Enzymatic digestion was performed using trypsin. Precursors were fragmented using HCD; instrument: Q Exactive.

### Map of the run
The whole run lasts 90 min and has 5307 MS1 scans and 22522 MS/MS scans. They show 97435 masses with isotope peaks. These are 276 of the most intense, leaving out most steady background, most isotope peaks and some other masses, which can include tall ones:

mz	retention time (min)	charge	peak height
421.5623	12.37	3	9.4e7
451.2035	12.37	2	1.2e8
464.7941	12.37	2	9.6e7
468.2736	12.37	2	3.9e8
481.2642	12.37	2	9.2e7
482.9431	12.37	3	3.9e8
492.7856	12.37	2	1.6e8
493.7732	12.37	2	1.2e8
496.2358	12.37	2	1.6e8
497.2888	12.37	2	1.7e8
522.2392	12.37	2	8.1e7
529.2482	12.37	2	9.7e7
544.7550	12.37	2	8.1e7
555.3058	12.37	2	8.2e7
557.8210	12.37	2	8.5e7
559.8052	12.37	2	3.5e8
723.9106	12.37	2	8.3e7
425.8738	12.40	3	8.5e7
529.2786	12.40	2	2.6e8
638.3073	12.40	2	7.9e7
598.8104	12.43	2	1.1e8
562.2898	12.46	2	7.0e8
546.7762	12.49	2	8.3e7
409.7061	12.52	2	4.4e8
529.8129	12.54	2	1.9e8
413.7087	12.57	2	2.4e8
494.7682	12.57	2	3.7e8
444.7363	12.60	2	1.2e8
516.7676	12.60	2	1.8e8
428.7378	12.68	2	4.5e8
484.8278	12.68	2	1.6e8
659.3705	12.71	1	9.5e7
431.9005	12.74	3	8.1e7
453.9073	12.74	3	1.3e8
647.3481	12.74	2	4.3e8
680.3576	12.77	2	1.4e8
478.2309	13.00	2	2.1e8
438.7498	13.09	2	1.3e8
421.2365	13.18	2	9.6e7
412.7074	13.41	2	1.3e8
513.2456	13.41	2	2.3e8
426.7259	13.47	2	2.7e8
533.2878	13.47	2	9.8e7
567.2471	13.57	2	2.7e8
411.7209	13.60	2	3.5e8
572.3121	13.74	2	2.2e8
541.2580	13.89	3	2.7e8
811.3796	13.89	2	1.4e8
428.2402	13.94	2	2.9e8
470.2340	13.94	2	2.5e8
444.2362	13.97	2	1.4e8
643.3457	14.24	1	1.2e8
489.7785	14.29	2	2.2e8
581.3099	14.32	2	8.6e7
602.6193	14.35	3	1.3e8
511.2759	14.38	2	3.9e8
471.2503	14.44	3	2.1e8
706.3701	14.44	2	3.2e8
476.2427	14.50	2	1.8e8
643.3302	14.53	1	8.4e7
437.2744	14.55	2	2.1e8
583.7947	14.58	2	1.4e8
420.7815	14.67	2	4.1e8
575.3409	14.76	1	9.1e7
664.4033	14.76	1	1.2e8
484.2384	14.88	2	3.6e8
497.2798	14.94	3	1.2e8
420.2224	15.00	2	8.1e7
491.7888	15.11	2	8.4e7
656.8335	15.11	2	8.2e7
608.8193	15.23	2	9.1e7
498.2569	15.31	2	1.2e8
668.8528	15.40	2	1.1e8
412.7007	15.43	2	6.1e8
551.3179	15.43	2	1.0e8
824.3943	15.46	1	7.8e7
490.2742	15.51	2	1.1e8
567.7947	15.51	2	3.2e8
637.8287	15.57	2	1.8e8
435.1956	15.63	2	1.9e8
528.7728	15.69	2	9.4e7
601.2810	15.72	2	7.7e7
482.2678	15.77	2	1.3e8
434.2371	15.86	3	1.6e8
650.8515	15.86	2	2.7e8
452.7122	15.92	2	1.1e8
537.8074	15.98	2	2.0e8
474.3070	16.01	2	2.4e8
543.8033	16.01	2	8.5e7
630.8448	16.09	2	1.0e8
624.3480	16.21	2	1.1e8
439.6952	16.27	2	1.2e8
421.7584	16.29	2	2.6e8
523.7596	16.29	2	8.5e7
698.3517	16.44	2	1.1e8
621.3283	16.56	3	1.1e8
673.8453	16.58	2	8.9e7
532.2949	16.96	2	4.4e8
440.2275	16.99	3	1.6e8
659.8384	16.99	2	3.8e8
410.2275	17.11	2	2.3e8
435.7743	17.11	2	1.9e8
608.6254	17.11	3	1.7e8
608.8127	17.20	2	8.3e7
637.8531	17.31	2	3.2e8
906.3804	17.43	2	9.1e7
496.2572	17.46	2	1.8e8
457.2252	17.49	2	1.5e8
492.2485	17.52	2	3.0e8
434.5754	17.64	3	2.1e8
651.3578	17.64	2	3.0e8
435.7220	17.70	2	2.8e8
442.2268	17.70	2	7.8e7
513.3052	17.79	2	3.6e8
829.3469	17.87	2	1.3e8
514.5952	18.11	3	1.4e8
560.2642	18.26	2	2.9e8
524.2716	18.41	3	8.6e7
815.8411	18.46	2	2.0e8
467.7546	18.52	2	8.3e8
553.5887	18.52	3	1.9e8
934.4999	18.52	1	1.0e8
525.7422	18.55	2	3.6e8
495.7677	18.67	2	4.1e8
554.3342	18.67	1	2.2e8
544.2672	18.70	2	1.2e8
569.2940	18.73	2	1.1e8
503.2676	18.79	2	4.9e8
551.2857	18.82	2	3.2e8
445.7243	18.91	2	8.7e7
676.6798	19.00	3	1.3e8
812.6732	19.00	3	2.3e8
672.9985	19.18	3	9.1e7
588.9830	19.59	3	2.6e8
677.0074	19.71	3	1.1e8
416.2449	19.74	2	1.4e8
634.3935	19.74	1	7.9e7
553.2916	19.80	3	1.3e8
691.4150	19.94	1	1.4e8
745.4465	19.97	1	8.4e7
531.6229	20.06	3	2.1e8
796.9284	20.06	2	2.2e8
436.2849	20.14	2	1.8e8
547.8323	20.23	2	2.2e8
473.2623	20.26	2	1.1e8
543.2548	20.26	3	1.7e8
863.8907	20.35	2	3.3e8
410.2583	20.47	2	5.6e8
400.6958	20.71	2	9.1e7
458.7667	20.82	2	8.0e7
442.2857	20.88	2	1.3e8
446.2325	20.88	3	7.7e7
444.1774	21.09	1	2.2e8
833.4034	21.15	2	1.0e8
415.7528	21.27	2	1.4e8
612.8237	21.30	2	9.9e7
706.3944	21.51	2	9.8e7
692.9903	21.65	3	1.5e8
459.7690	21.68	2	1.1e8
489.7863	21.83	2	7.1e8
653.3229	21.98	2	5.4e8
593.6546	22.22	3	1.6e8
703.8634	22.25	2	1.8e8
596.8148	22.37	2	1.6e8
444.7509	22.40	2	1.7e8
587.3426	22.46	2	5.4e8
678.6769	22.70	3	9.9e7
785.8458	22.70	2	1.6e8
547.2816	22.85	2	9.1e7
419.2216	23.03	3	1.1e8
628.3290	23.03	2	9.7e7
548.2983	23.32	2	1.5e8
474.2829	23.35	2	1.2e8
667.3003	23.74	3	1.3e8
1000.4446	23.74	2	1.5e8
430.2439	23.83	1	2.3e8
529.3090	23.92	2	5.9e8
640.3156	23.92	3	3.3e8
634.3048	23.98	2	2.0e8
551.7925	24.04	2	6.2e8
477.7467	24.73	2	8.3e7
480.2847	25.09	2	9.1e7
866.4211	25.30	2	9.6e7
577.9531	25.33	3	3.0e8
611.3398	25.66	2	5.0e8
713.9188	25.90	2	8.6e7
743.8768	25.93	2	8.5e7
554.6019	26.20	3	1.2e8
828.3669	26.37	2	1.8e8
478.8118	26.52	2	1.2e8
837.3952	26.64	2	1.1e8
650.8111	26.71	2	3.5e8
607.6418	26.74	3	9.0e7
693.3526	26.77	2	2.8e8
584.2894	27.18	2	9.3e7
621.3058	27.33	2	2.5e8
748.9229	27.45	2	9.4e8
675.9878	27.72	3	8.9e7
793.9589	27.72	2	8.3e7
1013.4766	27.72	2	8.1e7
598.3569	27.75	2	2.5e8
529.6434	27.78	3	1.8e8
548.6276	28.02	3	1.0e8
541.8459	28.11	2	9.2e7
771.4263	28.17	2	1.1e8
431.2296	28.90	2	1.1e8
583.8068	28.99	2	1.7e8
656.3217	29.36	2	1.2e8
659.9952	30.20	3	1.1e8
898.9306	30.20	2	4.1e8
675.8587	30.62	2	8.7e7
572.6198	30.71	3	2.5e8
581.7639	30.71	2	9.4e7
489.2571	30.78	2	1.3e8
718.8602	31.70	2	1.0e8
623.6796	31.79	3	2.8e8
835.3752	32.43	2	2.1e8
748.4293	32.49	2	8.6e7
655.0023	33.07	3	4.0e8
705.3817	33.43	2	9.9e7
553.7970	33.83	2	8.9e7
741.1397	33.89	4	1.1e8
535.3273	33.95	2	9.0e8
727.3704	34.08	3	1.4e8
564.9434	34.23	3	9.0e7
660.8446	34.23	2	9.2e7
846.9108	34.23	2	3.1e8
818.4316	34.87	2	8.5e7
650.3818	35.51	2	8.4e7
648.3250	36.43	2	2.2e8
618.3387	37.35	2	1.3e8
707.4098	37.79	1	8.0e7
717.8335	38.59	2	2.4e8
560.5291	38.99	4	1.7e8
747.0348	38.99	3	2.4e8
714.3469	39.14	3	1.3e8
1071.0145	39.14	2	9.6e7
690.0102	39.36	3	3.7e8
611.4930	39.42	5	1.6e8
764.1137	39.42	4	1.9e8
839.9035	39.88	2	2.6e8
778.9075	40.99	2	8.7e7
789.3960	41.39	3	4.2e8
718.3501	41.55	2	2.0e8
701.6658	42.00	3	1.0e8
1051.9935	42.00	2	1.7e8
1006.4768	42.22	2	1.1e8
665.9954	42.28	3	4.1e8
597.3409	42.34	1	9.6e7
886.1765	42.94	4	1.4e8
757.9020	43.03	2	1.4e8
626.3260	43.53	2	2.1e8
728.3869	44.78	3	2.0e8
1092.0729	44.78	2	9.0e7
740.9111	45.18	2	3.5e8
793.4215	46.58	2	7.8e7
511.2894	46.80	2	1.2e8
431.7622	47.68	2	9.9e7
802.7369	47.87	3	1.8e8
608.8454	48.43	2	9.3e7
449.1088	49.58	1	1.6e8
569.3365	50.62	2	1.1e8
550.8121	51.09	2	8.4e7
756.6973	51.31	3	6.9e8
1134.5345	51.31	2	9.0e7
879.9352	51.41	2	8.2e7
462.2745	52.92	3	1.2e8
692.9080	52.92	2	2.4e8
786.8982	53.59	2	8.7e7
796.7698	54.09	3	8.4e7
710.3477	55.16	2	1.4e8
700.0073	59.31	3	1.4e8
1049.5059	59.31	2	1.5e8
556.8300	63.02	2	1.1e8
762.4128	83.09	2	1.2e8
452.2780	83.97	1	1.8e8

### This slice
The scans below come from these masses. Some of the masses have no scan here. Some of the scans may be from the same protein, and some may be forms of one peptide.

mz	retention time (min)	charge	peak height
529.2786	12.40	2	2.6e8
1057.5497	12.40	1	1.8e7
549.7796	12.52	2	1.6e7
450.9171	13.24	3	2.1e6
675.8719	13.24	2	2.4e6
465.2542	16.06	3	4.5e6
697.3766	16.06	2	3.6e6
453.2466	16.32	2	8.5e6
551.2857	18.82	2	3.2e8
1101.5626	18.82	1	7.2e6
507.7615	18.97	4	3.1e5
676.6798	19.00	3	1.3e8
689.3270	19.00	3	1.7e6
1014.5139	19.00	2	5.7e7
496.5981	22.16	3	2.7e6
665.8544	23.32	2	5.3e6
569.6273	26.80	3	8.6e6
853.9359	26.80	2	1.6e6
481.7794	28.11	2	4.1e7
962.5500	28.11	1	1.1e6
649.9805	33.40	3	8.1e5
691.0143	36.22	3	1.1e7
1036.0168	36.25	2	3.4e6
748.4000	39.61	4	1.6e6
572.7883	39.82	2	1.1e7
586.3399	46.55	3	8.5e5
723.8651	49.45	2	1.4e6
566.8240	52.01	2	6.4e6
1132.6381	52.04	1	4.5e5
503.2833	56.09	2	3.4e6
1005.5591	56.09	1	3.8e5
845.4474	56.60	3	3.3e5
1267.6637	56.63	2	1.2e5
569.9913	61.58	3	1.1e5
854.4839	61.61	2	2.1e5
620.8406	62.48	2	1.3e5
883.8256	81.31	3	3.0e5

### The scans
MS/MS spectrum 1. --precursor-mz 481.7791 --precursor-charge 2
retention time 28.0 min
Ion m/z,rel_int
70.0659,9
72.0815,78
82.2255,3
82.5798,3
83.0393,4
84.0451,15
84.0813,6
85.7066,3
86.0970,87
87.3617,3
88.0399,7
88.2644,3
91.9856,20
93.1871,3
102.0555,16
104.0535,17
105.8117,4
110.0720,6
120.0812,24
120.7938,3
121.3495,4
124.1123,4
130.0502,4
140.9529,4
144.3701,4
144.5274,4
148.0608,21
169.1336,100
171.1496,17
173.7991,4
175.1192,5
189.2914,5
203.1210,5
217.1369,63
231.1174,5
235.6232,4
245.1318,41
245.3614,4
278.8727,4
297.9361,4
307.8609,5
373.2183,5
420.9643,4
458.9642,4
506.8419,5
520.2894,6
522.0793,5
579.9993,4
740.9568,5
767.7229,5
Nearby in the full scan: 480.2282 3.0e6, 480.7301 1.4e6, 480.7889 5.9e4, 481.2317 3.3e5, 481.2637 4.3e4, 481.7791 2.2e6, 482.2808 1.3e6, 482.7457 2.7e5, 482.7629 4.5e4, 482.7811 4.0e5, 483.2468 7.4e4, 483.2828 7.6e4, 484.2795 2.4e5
Best hit: LMVVFPTR, 90%
Peak labels:
  70.0659 imm(P)
  72.0815 imm(V)
  86.0970 imm(L/I)
  104.0535 imm(M)
  120.0812 imm(F)
  175.1192 y1
  203.1210 int MV-CO
  217.1369 a2
  231.1174 int MV
  245.1318 b2
  373.2183 y3
  520.2894 y4

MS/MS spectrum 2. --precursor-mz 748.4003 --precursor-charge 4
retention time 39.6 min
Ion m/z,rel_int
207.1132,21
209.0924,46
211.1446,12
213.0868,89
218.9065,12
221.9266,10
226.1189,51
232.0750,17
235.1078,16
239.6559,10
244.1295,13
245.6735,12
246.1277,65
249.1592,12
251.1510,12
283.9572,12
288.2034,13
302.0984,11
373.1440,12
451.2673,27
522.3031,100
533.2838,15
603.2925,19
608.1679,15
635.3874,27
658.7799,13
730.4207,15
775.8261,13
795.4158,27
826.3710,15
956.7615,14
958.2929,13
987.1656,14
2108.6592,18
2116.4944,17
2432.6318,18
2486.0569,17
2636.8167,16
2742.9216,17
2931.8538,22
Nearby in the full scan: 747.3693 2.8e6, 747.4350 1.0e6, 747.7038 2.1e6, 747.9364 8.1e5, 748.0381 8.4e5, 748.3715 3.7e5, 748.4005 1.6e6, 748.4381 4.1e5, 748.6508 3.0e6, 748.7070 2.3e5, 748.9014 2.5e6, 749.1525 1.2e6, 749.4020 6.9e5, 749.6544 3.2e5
Best hit: [-17.0265]-QGPVHTILLNPHVHLIGEDAAC[+57.0215]IAYIR, 60%
Peak labels:
  288.2034 y2
  302.0984 int GED
  451.2673 y3
  522.3031 y4
  603.2925 b6
  635.3874 y5
  795.4158 y6

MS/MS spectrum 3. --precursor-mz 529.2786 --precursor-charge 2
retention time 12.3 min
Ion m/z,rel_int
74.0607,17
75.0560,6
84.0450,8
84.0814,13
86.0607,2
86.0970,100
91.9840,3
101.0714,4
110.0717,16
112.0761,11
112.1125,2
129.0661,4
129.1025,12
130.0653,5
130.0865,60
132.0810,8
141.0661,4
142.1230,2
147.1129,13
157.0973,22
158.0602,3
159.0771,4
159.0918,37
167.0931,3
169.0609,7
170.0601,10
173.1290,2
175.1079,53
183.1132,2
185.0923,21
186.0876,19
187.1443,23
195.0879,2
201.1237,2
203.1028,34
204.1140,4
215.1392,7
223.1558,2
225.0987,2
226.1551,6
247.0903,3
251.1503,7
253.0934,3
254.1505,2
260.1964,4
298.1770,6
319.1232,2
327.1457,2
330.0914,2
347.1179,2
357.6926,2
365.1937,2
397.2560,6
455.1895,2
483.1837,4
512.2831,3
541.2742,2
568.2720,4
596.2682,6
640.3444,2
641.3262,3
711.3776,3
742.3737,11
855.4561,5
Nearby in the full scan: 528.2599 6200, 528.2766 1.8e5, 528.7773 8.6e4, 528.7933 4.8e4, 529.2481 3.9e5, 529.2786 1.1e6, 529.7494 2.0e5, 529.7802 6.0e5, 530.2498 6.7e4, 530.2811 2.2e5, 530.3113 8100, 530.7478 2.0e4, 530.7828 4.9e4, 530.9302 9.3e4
Best hit: TTITEDHLK, 90%
Peak labels:
  74.0607 a1
  84.0450 imm(E-H2O)
  84.0814 imm(K-NH3)
  86.0970 imm(L/I)
  110.0717 imm(H)
  129.1025 y1-H2O
  130.0865 y1-NH3
  147.1129 y1
  175.1079 a2
  185.0923 b2-H2O
  187.1443 int TI-CO
  203.1028 b2
  215.1392 int TI
  223.1558 int HL-CO
  225.0987 int DH-CO
  251.1503 int HL
  253.0934 int DH
  260.1964 y2
  298.1770 b3-H2O
  397.2560 y3
  483.1837 int TEDH
  512.2831 y4
  641.3262 y5
  742.3737 y6
  855.4561 y7

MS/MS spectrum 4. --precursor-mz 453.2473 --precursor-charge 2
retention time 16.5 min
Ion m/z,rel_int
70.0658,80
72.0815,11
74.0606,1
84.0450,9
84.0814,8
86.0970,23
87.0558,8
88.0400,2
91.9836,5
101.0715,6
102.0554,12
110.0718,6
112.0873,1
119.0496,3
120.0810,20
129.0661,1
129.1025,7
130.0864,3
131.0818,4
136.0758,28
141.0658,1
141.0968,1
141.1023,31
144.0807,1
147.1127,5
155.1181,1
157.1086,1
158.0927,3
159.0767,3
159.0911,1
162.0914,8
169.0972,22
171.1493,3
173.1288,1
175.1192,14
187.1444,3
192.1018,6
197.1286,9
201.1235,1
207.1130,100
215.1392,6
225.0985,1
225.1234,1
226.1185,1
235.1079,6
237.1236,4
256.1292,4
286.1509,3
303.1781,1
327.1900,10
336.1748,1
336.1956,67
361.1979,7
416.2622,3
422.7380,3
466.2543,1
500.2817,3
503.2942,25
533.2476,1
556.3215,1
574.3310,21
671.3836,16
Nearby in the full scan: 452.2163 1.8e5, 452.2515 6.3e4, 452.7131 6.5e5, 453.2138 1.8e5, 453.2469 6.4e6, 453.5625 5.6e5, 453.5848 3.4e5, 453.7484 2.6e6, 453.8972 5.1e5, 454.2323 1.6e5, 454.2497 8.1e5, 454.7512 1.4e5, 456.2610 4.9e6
Best hit: SFPASLQR, 99%
Peak labels:
  70.0658 imm(P)
  84.0450 imm(Q-NH3)
  86.0970 imm(L/I)
  101.0715 imm(Q)
  112.0873 imm(R-NH3)
  120.0810 imm(F)
  131.0818 int AS-CO
  141.0658 int AS-H2O
  141.1023 int PA-CO
  157.1086 y1-H2O
  158.0927 y1-NH3
  159.0767 int AS
  169.0972 int PA
  173.1288 int SL-CO
  175.1192 y1
  201.1235 int SL
  207.1130 a2
  235.1079 b2
  256.1292 int PAS
  286.1509 y2-NH3
  303.1781 y2
  327.1900 y6-H2O++
  336.1956 y6++
  416.2622 y3
  503.2942 y4
  556.3215 y5-H2O
  574.3310 y5
  671.3836 y6

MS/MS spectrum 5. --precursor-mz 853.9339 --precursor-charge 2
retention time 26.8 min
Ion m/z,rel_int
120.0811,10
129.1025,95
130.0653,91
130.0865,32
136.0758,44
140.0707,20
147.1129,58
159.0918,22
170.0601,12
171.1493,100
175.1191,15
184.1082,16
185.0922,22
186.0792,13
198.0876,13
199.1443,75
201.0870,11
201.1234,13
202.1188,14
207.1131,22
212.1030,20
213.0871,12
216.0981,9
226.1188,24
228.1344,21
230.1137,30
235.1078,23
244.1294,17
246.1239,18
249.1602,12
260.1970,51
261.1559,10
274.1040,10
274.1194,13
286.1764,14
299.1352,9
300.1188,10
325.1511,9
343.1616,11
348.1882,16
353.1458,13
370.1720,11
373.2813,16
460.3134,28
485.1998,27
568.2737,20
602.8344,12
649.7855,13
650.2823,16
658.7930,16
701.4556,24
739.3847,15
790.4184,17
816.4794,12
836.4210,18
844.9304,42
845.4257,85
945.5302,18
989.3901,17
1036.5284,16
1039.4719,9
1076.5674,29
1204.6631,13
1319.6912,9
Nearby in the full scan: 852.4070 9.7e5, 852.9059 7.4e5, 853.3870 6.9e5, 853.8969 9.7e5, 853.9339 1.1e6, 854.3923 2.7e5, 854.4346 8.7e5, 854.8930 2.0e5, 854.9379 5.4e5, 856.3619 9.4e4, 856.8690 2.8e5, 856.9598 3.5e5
Best hit: QTSADKMEDLQSLLK, 99%
Peak labels:
  129.1025 y1-H2O
  130.0865 y1-NH3
  147.1129 y1
  202.1188 a2
  212.1030 b2-H2O
  213.0871 b2-NH3
  230.1137 b2
  260.1970 y2
  274.1040 int SAD
  299.1352 b3-H2O
  300.1188 b3-NH3
  370.1720 b4-H2O
  373.2813 y3
  460.3134 y4
  485.1998 b5-H2O
  602.8344 y10++
  658.7930 b12-H2O++
  701.4556 y6
  739.3847 y13++
  816.4794 y7
  844.9304 parent-H2O++
  845.4257 parent-NH3++
  945.5302 y8
  989.3901 b9-NH3
  1076.5674 y9
  1204.6631 y10
  1319.6912 y11

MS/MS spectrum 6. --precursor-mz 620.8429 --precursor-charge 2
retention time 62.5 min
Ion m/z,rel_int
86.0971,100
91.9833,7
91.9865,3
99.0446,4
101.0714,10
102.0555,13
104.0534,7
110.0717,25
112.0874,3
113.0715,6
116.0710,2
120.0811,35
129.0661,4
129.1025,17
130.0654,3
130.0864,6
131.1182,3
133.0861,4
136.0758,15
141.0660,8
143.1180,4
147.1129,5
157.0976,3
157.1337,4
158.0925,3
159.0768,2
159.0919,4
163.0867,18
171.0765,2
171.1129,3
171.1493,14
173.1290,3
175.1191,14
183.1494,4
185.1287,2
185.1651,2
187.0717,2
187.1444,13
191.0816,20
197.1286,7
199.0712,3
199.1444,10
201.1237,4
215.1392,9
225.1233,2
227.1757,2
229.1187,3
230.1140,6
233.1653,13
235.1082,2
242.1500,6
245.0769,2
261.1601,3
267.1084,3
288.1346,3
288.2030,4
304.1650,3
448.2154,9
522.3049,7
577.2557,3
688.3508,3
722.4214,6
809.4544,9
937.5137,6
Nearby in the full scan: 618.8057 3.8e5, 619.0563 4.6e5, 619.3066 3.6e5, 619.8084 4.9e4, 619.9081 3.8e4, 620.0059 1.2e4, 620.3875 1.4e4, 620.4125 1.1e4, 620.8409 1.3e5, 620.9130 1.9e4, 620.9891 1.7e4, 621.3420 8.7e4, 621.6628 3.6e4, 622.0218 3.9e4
Best hit: [+43.0058]-FIQSSISFLR, 90%
Peak labels:
  86.0971 imm(L/I)
  101.0714 imm(Q)
  112.0874 imm(R-NH3)
  120.0811 imm(F)
  158.0925 y1-NH3
  163.0867 a1
  173.1290 int SI-CO
  175.1191 y1
  191.0816 b1
  201.1237 int SI
  233.1653 int FL-CO
  235.1082 int SF
  242.1500 int IQ
  261.1601 int FL
  288.2030 y2
  304.1650 b2
  522.3049 y4
  722.4214 y6
  809.4544 y7
  937.5137 y8

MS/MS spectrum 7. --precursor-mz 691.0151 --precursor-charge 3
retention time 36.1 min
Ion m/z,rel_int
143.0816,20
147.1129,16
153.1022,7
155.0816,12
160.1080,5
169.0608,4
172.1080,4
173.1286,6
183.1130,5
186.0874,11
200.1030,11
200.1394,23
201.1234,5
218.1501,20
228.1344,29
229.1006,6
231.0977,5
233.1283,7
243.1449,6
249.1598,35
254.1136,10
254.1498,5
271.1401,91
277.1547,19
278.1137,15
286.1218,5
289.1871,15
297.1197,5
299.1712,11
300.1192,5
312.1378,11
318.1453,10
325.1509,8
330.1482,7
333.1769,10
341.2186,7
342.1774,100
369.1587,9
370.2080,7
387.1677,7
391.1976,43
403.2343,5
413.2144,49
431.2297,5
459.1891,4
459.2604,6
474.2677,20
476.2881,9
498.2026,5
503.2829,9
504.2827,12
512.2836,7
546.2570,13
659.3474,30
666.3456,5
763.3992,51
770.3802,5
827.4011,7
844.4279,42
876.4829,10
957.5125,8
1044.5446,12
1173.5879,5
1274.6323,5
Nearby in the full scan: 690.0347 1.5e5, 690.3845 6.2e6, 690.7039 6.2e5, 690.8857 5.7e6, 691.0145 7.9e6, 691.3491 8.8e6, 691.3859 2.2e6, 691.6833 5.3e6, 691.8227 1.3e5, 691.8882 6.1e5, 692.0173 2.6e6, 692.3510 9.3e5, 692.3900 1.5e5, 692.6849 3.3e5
Best hit: [+43.0058]-VQAAVGPMTESLGQGQGQAAK, 90%
Peak labels:
  143.0816 b1
  147.1129 y1
  155.0816 int GP
  172.1080 int QA-CO
  186.0874 int GQ
  200.1030 int QA
  200.1394 y2-H2O
  201.1234 y2-NH3
  218.1501 y2
  228.1344 int AVG
  229.1006 int PM
  231.0977 int TE
  243.1449 a2
  254.1136 b2-NH3
  254.1498 int VGP
  271.1401 b2
  286.1218 int GPM
  289.1871 y3
  299.1712 int LGQ
  312.1378 int PMT-H2O
  325.1509 b3-NH3
  330.1482 int PMT
  342.1774 b3
  370.2080 int QAAV
  387.1677 int GPMT
  413.2144 b4
  459.1891 int PMTE
  474.2677 y5
  512.2836 b5
  659.3474 y7
  770.3802 y8-NH3
  827.4011 y9-NH3
  844.4279 y9
  957.5125 y10
  1044.5446 y11
  1173.5879 y12
  1274.6323 y13

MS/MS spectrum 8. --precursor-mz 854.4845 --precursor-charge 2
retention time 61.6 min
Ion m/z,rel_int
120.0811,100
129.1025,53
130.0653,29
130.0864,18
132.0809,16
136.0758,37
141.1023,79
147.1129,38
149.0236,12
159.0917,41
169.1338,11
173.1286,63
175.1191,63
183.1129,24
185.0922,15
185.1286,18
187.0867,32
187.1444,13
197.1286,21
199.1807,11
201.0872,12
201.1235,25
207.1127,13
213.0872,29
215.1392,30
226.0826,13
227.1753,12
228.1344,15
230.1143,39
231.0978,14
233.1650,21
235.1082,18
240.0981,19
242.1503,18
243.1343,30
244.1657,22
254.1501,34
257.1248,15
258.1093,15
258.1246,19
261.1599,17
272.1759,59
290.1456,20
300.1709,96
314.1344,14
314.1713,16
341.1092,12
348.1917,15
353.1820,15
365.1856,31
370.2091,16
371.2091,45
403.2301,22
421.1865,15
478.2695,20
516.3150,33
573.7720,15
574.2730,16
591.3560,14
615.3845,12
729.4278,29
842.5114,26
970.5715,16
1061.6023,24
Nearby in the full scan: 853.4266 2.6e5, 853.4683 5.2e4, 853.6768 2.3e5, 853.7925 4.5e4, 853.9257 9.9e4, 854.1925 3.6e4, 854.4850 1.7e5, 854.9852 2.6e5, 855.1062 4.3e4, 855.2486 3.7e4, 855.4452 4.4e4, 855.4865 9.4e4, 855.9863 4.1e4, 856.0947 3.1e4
Best hit: LWAYLTIQQLLSMK, 99%
Peak labels:
  129.1025 y1-H2O
  130.0864 y1-NH3
  136.0758 imm(Y)
  147.1129 y1
  159.0917 imm(W)
  272.1759 a2
  300.1709 b2
  348.1917 int AYL
  365.1856 y3
  370.2091 int IQQ
  371.2091 b3
  421.1865 int WAY
  478.2695 y4
  591.3560 y5
  1061.6023 y9

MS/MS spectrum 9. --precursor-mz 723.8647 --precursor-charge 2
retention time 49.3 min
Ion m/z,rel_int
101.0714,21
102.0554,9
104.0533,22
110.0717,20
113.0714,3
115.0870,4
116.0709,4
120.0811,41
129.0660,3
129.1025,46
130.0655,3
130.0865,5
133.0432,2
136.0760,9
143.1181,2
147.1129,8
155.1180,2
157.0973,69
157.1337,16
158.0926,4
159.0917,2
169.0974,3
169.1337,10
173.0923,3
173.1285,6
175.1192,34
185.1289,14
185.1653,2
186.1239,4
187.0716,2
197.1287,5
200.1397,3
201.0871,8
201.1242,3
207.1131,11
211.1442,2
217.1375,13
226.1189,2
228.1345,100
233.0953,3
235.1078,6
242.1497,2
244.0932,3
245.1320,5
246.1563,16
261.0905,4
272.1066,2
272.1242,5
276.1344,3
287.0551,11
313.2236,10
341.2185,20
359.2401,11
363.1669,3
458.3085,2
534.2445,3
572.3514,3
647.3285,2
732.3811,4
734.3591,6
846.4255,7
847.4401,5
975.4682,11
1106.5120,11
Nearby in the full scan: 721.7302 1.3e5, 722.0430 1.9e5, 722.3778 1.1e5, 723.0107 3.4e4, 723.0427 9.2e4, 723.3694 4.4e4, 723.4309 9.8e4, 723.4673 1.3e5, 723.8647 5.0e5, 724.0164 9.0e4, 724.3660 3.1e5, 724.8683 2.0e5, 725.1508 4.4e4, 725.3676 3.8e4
Best hit: [+43.0058]-LAIMENC[+57.0215]NVLAR, 90%
Peak labels:
  102.0554 imm(E)
  104.0533 imm(M)
  129.1025 a1
  133.0432 imm(C(cam))
  157.0973 b1
  157.1337 int AI-CO
  158.0926 y1-NH3
  175.1192 y1
  185.1289 int AI
  200.1397 a2
  217.1375 int IM-CO
  228.1345 b2
  233.0953 int ME-CO
  244.0932 int EN
  245.1320 int IM
  246.1563 y2
  261.0905 int ME
  313.2236 a3
  341.2185 b3
  359.2401 y3
  458.3085 y4
  572.3514 y5
  732.3811 y6
  846.4255 y7
  975.4682 y8
  1106.5120 y9

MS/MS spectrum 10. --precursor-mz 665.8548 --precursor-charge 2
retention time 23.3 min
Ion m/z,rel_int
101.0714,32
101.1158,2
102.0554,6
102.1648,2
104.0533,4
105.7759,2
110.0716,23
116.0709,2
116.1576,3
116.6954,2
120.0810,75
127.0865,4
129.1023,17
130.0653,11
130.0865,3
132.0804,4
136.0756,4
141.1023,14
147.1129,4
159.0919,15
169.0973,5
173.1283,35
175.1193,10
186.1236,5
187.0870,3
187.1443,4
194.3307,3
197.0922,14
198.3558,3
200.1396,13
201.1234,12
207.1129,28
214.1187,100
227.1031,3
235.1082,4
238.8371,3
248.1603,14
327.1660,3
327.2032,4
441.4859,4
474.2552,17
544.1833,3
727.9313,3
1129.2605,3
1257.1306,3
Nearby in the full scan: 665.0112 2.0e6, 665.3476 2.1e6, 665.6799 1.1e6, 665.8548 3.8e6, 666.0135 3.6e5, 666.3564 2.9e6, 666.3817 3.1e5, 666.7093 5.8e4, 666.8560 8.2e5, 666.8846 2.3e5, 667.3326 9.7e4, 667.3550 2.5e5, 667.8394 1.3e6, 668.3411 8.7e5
Best hit: VNIWTGSVPETK, 75%
Peak labels:
  102.0554 imm(E)
  129.1023 y1-H2O
  130.0865 y1-NH3
  147.1129 y1
  159.0919 imm(W)
  186.1236 a2
  197.0922 b2-NH3
  214.1187 b2
  248.1603 y2
  327.2032 b3
  474.2552 y4

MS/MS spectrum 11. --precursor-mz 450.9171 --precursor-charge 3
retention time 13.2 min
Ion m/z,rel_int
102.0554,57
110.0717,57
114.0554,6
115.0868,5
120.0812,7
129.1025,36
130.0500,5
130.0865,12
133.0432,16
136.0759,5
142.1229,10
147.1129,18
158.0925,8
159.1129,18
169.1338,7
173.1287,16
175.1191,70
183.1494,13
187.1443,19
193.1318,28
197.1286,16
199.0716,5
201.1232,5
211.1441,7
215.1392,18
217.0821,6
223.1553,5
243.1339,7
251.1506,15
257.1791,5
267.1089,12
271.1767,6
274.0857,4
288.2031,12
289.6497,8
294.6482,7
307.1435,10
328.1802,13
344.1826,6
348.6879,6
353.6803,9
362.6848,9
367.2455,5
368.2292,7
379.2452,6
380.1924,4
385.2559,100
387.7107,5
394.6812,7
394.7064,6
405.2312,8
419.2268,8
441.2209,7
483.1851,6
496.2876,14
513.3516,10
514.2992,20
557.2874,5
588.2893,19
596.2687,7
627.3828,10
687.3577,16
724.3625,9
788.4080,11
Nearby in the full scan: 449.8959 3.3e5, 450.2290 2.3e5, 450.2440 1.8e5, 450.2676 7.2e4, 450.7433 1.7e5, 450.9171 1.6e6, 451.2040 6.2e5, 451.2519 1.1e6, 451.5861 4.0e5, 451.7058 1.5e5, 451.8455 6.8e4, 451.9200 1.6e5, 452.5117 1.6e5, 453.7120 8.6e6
Best hit: KLHESELEPIR, 99%
Peak labels:
  102.0554 imm(E)
  110.0717 imm(H)
  158.0925 y1-NH3
  175.1191 y1
  183.1494 int PI-CO
  193.1318 y3++
  199.0716 int ES-H2O
  211.1441 int PI
  215.1392 int EL-CO
  217.0821 int ES
  223.1553 int LH-CO
  243.1339 int EL
  251.1506 int LH
  267.1089 int HE
  271.1767 y2-NH3
  288.2031 y2
  289.6497 b5-NH3++
  353.6803 b6-H2O++
  362.6848 b6++
  367.2455 y3-H2O
  368.2292 y3-NH3
  379.2452 b3
  380.1924 int LHE
  385.2559 y3
  419.2268 b7++
  483.1851 int HESE
  496.2876 y4-H2O
  514.2992 y4
  627.3828 y5
  724.3625 b6

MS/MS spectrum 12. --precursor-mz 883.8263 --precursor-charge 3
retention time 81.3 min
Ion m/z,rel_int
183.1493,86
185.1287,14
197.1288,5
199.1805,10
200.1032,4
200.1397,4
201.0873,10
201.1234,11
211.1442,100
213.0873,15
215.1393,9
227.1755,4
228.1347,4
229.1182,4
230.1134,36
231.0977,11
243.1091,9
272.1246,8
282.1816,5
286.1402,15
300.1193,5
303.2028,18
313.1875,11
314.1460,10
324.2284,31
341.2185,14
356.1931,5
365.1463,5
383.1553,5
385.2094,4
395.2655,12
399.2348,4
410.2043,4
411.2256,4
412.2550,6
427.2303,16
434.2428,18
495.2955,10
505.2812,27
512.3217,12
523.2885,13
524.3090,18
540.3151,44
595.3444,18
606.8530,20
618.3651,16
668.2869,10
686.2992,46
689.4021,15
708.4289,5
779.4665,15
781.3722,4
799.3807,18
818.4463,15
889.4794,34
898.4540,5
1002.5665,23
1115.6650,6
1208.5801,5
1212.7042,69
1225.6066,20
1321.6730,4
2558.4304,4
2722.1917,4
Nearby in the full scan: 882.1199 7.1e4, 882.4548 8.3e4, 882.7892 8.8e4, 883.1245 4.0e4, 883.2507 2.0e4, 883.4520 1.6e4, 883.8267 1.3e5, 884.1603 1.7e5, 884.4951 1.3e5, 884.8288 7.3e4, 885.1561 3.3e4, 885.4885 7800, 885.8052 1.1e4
Best hit: LAQNLPDSTLGDLVPLIAEALAMGVK, 99%
Peak labels:
  185.1287 b2
  272.1246 int AEA
  286.1402 int LGD
  300.1193 int PDS
  303.2028 y3
  313.1875 b3
  314.1460 int AQN
  324.2284 int PLI
  356.1931 int QNL
  385.2094 int GDLV
  395.2655 int PLIA
  399.2348 a4
  410.2043 b4-NH3
  427.2303 b4
  434.2428 y4
  505.2812 y5
  512.3217 a5
  523.2885 b5-NH3
  524.3090 int PLIAE
  540.3151 b5
  595.3444 int PLIAEA
  606.8530 y12++
  618.3651 y6
  689.4021 y7
  818.4463 y8
  889.4794 y9
  1002.5665 y10
  1208.5801 b12-NH3
  1212.7042 y12
  1225.6066 b12
  1321.6730 b13-NH3

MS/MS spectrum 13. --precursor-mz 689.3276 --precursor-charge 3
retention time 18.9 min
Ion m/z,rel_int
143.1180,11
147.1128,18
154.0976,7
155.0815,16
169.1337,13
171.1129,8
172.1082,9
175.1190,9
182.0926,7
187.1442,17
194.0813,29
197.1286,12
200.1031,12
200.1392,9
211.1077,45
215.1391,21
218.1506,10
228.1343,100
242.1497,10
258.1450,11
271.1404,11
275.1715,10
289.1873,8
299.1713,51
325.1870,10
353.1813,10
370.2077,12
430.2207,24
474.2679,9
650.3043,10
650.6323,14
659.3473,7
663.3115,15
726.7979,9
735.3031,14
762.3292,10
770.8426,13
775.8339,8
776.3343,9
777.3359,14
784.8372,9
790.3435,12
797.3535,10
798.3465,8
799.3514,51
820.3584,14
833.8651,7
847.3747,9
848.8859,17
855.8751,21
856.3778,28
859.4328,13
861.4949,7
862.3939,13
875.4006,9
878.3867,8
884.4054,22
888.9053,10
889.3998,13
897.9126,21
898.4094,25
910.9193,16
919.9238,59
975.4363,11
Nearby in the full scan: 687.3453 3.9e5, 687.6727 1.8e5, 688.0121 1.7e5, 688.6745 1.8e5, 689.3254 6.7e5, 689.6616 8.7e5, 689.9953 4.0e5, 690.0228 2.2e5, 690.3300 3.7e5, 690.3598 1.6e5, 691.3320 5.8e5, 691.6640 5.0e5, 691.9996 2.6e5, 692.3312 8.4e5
Compared with scan 7, the neutral mass is about 5.06 Da lighter. The peaks in common include that scan's y1, y2, y3, y5 and y7.
Best hit: VQAAVGPMTESLGQGQGQAAK, carrying a calcium ion in place of two protons (+37.947 Da) at an undetermined site, 90%
Peak labels:
  143.1180 int AV-CO
  147.1128 y1
  155.0815 int GP
  171.1129 int AV
  172.1082 int QA-CO
  200.1031 int QA
  200.1392 a2
  211.1077 b2-NH3
  218.1506 y2
  228.1343 b2
  242.1497 int AAV
  258.1450 int SLG
  271.1404 int QAA
  289.1873 y3
  299.1713 b3
  325.1870 int AVGP
  353.1813 b4-NH3
  370.2077 b4
  474.2679 y5
  659.3473 y7
  762.3292 y15-NH3++
  770.8426 y15++
  790.3435 y16-H2O++
  799.3514 y16++
  848.8859 y17++
  875.4006 y18-H2O++
  884.4054 y18++
  910.9193 y19-H2O++
  919.9238 y19++
  975.4363 y20-NH3++

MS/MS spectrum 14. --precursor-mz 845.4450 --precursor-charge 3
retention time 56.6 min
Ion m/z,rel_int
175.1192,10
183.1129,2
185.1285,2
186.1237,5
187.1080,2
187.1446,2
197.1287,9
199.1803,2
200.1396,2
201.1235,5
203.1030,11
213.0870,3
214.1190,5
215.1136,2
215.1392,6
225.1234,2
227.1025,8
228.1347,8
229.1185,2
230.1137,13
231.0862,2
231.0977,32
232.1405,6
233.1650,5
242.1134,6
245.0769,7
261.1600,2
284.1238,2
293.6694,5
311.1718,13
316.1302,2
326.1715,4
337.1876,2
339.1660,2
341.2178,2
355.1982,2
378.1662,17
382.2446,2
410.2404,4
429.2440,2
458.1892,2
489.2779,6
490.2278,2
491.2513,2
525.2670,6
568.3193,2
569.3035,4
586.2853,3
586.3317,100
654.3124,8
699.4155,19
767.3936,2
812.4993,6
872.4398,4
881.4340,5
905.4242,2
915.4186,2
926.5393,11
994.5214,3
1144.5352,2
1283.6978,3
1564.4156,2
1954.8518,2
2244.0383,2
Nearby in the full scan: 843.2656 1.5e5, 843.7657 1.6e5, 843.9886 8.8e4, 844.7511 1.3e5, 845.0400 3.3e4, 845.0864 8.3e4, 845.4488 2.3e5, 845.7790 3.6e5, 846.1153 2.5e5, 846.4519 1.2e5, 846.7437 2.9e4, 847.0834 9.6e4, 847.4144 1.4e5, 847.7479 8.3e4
Best hit: TEFLSTYPVNVDEINLIPGSLGR, 99%
Peak labels:
  175.1192 y1
  183.1129 int LS-H2O
  186.1237 int VN-CO
  197.1287 int PV
  200.1396 int IN-CO
  201.1235 int LS
  203.1030 a2
  213.0870 b2-H2O
  214.1190 int VN
  215.1136 y2-NH3
  228.1347 int IN
  231.0977 b2
  232.1405 y2
  233.1650 int FL-CO
  242.1134 int PGS
  245.0769 int DE
  261.1600 int FL
  293.6694 y6++
  311.1718 int PVN
  341.2178 int INL
  355.1982 int IPGS
  378.1662 b3
  410.2404 int PVNV
  458.1892 int NVDE
  489.2779 y5
  491.2513 b4
  525.2670 int PVNVD
  568.3193 y6-H2O
  569.3035 y6-NH3
  586.3317 y6
  654.3124 int PVNVDE
  699.4155 y7
  812.4993 y8
  926.5393 y9
  1283.6978 y12

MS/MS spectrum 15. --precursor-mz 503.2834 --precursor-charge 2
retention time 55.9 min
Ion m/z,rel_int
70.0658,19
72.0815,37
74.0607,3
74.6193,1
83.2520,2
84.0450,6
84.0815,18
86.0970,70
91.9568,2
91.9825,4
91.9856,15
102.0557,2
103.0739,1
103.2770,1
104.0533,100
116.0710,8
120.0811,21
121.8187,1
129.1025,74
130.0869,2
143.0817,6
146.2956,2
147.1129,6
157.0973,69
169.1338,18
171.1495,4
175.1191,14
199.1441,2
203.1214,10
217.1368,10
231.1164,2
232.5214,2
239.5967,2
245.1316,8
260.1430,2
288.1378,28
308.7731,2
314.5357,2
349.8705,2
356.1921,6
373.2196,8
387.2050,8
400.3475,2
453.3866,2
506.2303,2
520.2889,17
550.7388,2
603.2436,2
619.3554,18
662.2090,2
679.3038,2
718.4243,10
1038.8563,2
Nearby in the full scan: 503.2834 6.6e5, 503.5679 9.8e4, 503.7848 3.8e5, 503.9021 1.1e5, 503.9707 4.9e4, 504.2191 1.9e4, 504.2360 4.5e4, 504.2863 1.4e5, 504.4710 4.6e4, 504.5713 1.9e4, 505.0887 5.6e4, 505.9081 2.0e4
Compared with scan 1, this peptide measures about 43.01 Da heavier. The peaks in common include scan 1's y1, y3 and y4. Moved by the same mass: that scan's b2 to 288.1378.
Best hit: [+43.0058]-LMVVFPTR, 90%
Peak labels:
  70.0658 imm(P)
  72.0815 imm(V)
  74.0607 imm(T)
  86.0970 imm(L/I)
  104.0533 imm(M)
  120.0811 imm(F)
  129.1025 a1
  157.0973 b1
  171.1495 int VV-CO
  175.1191 y1
  199.1441 int VV
  203.1214 int MV-CO
  231.1164 int MV
  260.1430 a2
  288.1378 b2
  356.1921 y3-NH3
  373.2196 y3
  387.2050 b3
  520.2889 y4
  619.3554 y5
  718.4243 y6

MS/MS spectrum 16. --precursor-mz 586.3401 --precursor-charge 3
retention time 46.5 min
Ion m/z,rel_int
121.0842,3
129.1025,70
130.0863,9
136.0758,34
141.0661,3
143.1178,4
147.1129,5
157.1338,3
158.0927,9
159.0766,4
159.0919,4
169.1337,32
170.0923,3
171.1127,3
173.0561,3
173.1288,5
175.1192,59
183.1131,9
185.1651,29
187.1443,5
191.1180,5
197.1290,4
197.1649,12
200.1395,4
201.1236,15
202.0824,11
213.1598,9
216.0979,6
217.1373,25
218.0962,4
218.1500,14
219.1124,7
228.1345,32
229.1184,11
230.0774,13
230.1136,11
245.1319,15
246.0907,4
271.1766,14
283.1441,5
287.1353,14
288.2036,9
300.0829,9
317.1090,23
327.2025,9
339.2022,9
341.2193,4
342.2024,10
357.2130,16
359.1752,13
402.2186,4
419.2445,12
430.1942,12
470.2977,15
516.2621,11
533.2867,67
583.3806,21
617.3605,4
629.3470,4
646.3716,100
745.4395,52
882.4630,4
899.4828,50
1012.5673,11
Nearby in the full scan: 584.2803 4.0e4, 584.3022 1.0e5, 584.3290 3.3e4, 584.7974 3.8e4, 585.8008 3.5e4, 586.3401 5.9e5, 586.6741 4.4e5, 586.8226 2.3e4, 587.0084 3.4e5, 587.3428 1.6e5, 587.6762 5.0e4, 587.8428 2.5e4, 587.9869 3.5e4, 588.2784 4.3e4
Best hit: KLDILSNDLVINMLR, 99%
Peak labels:
  158.0927 y1-NH3
  173.1288 int LS-CO
  175.1192 y1
  183.1131 int LS-H2O
  185.1651 int LV-CO
  200.1395 int IN-CO
  201.1236 int LS
  202.0824 int SN
  213.1598 int LV
  217.1373 int ML-CO
  218.0962 int NM-CO
  228.1345 int IN
  229.1184 int LD
  230.0774 int ND
  245.1319 int ML
  246.0907 int NM
  271.1766 y2-NH3
  288.2036 y2
  317.1090 int SND
  327.2025 int VIN
  339.2022 b3-H2O
  342.2024 int LDI
  357.2130 b3
  359.1752 int INM
  402.2186 y3-NH3
  419.2445 y3
  430.1942 int LSND
  470.2977 b4
  516.2621 y4-NH3
  533.2867 y4
  583.3806 b5
  629.3470 y5-NH3
  646.3716 y5
  745.4395 y6
  882.4630 b8-NH3
  899.4828 b8
  1012.5673 b9

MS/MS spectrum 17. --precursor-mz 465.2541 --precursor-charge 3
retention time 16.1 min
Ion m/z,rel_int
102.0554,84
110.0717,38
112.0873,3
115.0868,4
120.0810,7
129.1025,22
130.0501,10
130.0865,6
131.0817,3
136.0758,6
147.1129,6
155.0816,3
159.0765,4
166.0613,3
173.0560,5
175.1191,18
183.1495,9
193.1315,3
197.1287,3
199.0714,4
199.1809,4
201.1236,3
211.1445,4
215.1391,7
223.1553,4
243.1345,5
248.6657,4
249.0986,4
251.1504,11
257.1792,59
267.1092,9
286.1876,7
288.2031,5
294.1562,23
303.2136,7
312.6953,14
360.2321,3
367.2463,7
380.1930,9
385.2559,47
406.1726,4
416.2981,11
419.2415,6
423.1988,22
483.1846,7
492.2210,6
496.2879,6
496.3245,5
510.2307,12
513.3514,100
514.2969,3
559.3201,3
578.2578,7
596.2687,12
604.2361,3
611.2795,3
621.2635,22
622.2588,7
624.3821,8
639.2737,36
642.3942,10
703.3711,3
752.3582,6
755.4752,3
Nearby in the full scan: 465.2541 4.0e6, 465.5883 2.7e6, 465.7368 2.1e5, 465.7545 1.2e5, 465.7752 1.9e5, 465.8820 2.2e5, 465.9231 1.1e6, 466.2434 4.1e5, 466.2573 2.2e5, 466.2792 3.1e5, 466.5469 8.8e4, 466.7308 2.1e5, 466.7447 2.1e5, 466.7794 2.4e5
Best hit: [+43.0058]-LHESELEPIRK, 90%
Peak labels:
  102.0554 imm(E)
  110.0717 imm(H)
  112.0873 imm(R-NH3)
  129.1025 a1
  130.0865 y1-NH3
  147.1129 y1
  183.1495 int PI-CO
  211.1445 int PI
  215.1391 int EL-CO
  243.1345 int EL
  248.6657 y4-NH3++
  249.0986 int HE-H2O
  257.1792 y4++
  267.1092 int HE
  286.1876 y2-NH3
  294.1562 b2
  303.2136 y2
  312.6953 y5-H2O++
  367.2463 int PIR
  416.2981 y3
  423.1988 b3
  483.1846 int HESE
  492.2210 b4-H2O
  496.2879 int EPIR
  496.3245 y4-NH3
  510.2307 b4
  513.3514 y4
  611.2795 a5
  621.2635 b5-H2O
  624.3821 y5-H2O
  639.2737 b5
  642.3942 y5
  752.3582 b6
  755.4752 y6

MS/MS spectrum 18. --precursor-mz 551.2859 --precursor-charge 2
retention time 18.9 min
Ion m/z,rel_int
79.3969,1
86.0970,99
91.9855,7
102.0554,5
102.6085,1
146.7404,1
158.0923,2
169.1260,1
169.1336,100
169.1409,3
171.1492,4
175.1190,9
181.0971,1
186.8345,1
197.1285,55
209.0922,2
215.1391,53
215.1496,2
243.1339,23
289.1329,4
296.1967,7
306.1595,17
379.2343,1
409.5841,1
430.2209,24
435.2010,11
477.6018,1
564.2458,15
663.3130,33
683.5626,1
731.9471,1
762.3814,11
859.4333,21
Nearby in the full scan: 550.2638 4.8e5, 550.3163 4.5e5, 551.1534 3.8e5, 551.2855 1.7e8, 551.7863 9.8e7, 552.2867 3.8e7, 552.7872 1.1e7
Best hit: IEPVVEEMR, 99%
Peak labels:
  86.0970 imm(L/I)
  102.0554 imm(E)
  158.0923 y1-NH3
  169.1336 int PV-CO
  175.1190 y1
  197.1285 int PV
  215.1391 a2
  243.1339 b2
  289.1329 y2-NH3
  296.1967 int PVV
  306.1595 y2
  430.2209 y7++
  435.2010 y3
  564.2458 y4
  663.3130 y5
  762.3814 y6
  859.4333 y7

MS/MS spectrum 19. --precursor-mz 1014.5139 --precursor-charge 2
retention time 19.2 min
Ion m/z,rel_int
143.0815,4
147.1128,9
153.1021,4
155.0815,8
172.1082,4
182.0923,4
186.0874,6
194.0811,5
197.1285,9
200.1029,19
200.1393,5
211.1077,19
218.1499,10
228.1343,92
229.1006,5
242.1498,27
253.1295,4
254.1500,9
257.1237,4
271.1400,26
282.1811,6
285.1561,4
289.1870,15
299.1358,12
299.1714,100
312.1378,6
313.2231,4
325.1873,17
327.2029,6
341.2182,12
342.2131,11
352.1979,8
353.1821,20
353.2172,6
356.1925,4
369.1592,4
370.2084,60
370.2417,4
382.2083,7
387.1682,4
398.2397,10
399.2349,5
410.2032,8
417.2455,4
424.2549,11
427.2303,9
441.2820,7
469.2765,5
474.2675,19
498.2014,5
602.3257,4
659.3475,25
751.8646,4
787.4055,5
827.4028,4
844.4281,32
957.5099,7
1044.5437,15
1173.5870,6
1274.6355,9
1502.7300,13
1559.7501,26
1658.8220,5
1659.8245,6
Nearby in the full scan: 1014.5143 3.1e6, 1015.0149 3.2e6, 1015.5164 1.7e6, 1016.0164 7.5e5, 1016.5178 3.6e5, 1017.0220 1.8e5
Relative to scan 13, the neutral mass is about 37.95 Da lighter. Recurring here: scan 13's b2, b3, b4, y1, y2, y3, y5 and y7. Moved by the same mass, divided by the ion's charge: that scan's y15++ to 751.8646.
Best hit: VQAAVGPMTESLGQGQGQAAK, 99%
Peak labels:
  143.0815 int AA
  147.1128 y1
  155.0815 int GP
  172.1082 int QA-CO
  186.0874 int GQ
  200.1029 int QA
  200.1393 a2
  211.1077 b2-NH3
  218.1499 y2
  228.1343 b2
  229.1006 int PM
  242.1498 int AAV
  254.1500 int VGP
  257.1237 int GQA
  271.1400 int QAA
  289.1870 y3
  299.1714 b3
  325.1873 int AVGP
  342.2131 a4
  352.1979 b4-H2O
  353.1821 b4-NH3
  356.1925 int LGQG
  370.2084 b4
  387.1682 int GPMT
  399.2349 y4-H2O
  417.2455 y4
  441.2820 a5
  469.2765 b5
  474.2675 y5
  602.3257 y6
  659.3475 y7
  751.8646 y15++
  787.4055 y8
  827.4028 y9-NH3
  844.4281 y9
  957.5099 y10
  1044.5437 y11
  1173.5870 y12
  1274.6355 y13
  1502.7300 y15
  1559.7501 y16
  1658.8220 y17
  1659.8245 y17 isotope

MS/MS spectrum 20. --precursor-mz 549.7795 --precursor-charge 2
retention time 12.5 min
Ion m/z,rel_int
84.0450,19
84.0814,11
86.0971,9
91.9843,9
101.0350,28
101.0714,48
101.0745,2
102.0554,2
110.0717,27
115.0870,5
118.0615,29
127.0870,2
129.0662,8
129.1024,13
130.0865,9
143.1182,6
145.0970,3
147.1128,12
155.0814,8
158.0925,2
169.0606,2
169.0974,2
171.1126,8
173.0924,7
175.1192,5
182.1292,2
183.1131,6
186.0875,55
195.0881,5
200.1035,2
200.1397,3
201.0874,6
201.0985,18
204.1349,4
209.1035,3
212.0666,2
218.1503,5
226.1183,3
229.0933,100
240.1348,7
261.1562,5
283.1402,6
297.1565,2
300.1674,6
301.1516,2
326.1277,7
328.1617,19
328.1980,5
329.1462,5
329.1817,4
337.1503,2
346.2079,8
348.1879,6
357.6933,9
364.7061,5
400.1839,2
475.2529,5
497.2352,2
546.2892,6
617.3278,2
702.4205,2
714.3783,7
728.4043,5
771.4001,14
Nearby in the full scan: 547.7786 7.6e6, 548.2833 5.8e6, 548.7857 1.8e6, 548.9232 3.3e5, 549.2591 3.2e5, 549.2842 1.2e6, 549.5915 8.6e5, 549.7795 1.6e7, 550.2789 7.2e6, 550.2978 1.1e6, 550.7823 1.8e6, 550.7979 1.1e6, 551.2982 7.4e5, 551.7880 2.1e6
Best hit: [+43.0058]-GQVGPAAEQAK, 85%
Peak labels:
  84.0450 imm(E-H2O)
  84.0814 imm(K-NH3)
  101.0350 b1
  101.0714 imm(Q)
  102.0554 imm(E)
  127.0870 int GP-CO
  129.1024 y1-H2O
  130.0865 y1-NH3
  147.1128 y1
  155.0814 int GP
  169.0974 int PA
  173.0924 int AE-CO
  200.1035 int QA
  200.1397 y2-H2O
  201.0874 int AE
  201.0985 a2
  212.0666 b2-NH3
  218.1503 y2
  226.1183 int GPA
  229.0933 b2
  240.1348 int PAA
  297.1565 int GPAA
  300.1674 a3
  328.1617 b3
  328.1980 y3-H2O
  329.1462 int AEQ
  329.1817 y3-NH3
  346.2079 y3
  357.6933 y7++
  400.1839 int AAEQ
  475.2529 y4
  497.2352 int PAAEQ
  546.2892 y5
  617.3278 y6
  714.3783 y7
  771.4001 y8

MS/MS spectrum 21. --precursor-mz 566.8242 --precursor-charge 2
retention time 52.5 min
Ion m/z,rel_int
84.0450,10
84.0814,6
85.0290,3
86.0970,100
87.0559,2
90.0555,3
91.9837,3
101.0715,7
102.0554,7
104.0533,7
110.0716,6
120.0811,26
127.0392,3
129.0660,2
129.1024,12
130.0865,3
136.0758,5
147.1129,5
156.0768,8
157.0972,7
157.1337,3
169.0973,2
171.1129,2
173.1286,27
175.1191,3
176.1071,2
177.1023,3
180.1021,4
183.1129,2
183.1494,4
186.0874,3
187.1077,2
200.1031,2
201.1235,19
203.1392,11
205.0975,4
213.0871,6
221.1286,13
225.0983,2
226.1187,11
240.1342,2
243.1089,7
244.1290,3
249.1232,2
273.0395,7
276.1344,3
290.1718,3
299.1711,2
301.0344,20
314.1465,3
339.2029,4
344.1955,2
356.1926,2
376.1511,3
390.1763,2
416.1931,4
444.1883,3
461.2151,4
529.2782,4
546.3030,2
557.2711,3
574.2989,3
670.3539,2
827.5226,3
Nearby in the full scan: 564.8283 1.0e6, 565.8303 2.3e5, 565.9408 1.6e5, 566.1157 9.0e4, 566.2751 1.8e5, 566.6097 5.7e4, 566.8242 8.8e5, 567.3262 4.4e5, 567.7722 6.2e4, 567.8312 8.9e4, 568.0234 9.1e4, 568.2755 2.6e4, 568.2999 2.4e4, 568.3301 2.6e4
Best hit: FGANAILGVSLA, 95%
Peak labels:
  86.0970 imm(L/I)
  87.0559 imm(N)
  90.0555 y1
  120.0811 imm(F)
  177.1023 a2
  203.1392 y2
  205.0975 b2
  226.1187 int GVS-H2O
  243.1089 int GAN
  244.1290 int GVS
  276.1344 b3
  290.1718 y3
  299.1711 int NAI
  314.1465 int GANA
  390.1763 b4
  444.1883 b5-NH3
  461.2151 b5
  546.3030 a6
  557.2711 b6-NH3
  574.2989 b6
  670.3539 b7-NH3

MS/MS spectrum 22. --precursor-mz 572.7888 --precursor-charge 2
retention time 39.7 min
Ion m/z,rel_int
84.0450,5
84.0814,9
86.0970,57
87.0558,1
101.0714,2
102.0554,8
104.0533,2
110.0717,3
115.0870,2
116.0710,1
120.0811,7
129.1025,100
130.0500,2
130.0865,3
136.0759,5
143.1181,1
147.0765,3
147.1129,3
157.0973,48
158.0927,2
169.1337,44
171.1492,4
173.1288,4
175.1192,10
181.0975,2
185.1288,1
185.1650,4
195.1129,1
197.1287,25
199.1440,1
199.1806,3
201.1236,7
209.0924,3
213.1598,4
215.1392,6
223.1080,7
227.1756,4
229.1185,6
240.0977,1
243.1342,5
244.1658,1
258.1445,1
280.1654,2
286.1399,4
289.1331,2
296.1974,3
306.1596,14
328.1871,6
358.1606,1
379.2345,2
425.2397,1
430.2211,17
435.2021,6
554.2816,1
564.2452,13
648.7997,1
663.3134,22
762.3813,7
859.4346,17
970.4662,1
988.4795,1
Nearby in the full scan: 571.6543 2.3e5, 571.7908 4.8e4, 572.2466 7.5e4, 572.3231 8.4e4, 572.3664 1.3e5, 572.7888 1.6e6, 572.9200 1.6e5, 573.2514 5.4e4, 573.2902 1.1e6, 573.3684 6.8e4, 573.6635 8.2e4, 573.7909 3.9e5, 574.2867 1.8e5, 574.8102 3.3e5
Against scan 18, the neutral mass is about 43.01 Da heavier. The peaks in common include scan 18's y1, y2, y3, y4, y5, y6, y7 and y7++. Moved by the same mass: that scan's b2 to 286.1399.
Best hit: [+43.0058]-IEPVVEEMR, 90%
Peak labels:
  84.0450 imm(E-H2O)
  86.0970 imm(L/I)
  102.0554 imm(E)
  104.0533 imm(M)
  129.1025 a1
  157.0973 b1
  158.0927 y1-NH3
  169.1337 int PV-CO
  171.1492 int VV-CO
  175.1192 y1
  197.1287 int PV
  199.1440 int VV
  201.1236 int VE-CO
  229.1185 int VE
  258.1445 a2
  286.1399 b2
  289.1331 y2-NH3
  296.1974 int PVV
  306.1596 y2
  328.1871 int VVE
  358.1606 int VEE
  425.2397 int EPVV
  430.2211 y7++
  435.2021 y3
  554.2816 int PVVEE
  564.2452 y4
  663.3134 y5
  762.3813 y6
  859.4346 y7
  988.4795 y8

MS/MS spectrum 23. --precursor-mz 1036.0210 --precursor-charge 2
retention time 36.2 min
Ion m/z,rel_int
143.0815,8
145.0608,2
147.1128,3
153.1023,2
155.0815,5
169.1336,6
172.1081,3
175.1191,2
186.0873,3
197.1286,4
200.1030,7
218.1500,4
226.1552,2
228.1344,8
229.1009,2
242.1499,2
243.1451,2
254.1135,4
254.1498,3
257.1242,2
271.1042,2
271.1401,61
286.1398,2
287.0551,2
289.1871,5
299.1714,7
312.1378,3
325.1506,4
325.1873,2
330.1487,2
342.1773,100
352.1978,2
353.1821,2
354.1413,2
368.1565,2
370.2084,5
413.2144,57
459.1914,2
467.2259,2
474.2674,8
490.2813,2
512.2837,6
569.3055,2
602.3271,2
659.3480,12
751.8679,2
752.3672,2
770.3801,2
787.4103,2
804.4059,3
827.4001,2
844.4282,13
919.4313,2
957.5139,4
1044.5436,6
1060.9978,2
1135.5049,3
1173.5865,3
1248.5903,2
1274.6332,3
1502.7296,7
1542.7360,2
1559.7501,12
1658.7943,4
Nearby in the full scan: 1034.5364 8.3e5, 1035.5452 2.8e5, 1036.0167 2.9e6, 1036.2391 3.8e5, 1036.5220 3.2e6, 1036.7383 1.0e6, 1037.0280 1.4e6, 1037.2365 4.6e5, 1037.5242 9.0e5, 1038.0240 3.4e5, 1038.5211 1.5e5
The same neutral mass as scan 7, in a different charge state and at about the same time. The peaks in common include scan 7's y3, y5, y7, y9, y10, y11, y12 and y13.
Best hit: [+43.0058]-VQAAVGPMTESLGQGQGQAAK, 90%
Peak labels:
  143.0815 b1
  147.1128 y1
  155.0815 int GP
  172.1081 int QA-CO
  186.0873 int GQ
  200.1030 int QA
  218.1500 y2
  228.1344 int AVG
  229.1009 int PM
  242.1499 int AAV
  243.1451 a2
  254.1135 b2-NH3
  254.1498 int VGP
  257.1242 int GQA
  271.1401 b2
  289.1871 y3
  299.1714 int LGQ
  312.1378 int PMT-H2O
  325.1506 b3-NH3
  325.1873 int AVGP
  330.1487 int PMT
  342.1773 b3
  370.2084 int QAAV
  413.2144 b4
  459.1914 int PMTE
  474.2674 y5
  512.2837 b5
  569.3055 b6
  602.3271 y6
  659.3480 y7
  751.8679 y15++
  752.3672 y15++ isotope
  770.3801 y8-NH3
  787.4103 y8
  827.4001 y9-NH3
  844.4282 y9
  957.5139 y10
  1044.5436 y11
  1173.5865 y12
  1274.6332 y13
  1502.7296 y15
  1542.7360 y16-NH3
  1559.7501 y16

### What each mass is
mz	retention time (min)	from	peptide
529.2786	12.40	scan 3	TTITEDHLK
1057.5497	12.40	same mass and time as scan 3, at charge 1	TTITEDHLK
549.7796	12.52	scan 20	[+43.0058]-GQVGPAAEQAK
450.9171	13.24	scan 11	KLHESELEPIR
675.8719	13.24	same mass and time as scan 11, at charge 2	KLHESELEPIR
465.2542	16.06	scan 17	[+43.0058]-LHESELEPIRK
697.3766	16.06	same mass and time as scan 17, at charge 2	[+43.0058]-LHESELEPIRK
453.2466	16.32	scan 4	SFPASLQR
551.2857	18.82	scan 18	IEPVVEEMR
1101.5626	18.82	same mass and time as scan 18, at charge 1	IEPVVEEMR
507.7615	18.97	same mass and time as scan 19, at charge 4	VQAAVGPMTESLGQGQGQAAK
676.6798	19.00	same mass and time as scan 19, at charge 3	VQAAVGPMTESLGQGQGQAAK
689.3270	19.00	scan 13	VQAAVGPMTESLGQGQGQAAK with a calcium ion in place of two protons (+37.947 Da); the site is not settled
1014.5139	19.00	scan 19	VQAAVGPMTESLGQGQGQAAK
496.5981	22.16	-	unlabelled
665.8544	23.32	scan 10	VNIWTGSVPETK (uncertain)
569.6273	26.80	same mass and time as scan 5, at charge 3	QTSADKMEDLQSLLK
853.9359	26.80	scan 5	QTSADKMEDLQSLLK
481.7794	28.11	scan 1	LMVVFPTR
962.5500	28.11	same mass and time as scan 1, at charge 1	LMVVFPTR
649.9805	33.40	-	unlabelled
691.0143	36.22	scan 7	[+43.0058]-VQAAVGPMTESLGQGQGQAAK
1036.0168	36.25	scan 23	[+43.0058]-VQAAVGPMTESLGQGQGQAAK
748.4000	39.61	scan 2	[-17.0265]-QGPVHTILLNPHVHLIGEDAAC[+57.0215]IAYIR (uncertain)
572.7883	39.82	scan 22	[+43.0058]-IEPVVEEMR
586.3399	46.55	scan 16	KLDILSNDLVINMLR
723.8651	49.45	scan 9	[+43.0058]-LAIMENC[+57.0215]NVLAR
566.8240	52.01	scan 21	FGANAILGVSLA
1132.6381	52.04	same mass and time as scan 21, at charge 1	FGANAILGVSLA
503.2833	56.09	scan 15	[+43.0058]-LMVVFPTR
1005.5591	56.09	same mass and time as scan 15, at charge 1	[+43.0058]-LMVVFPTR
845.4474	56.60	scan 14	TEFLSTYPVNVDEINLIPGSLGR
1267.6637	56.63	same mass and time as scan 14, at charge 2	TEFLSTYPVNVDEINLIPGSLGR
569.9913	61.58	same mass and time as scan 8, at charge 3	LWAYLTIQQLLSMK
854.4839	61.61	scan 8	LWAYLTIQQLLSMK
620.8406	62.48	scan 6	[+43.0058]-FIQSSISFLR
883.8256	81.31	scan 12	LAQNLPDSTLGDLVPLIAEALAMGVK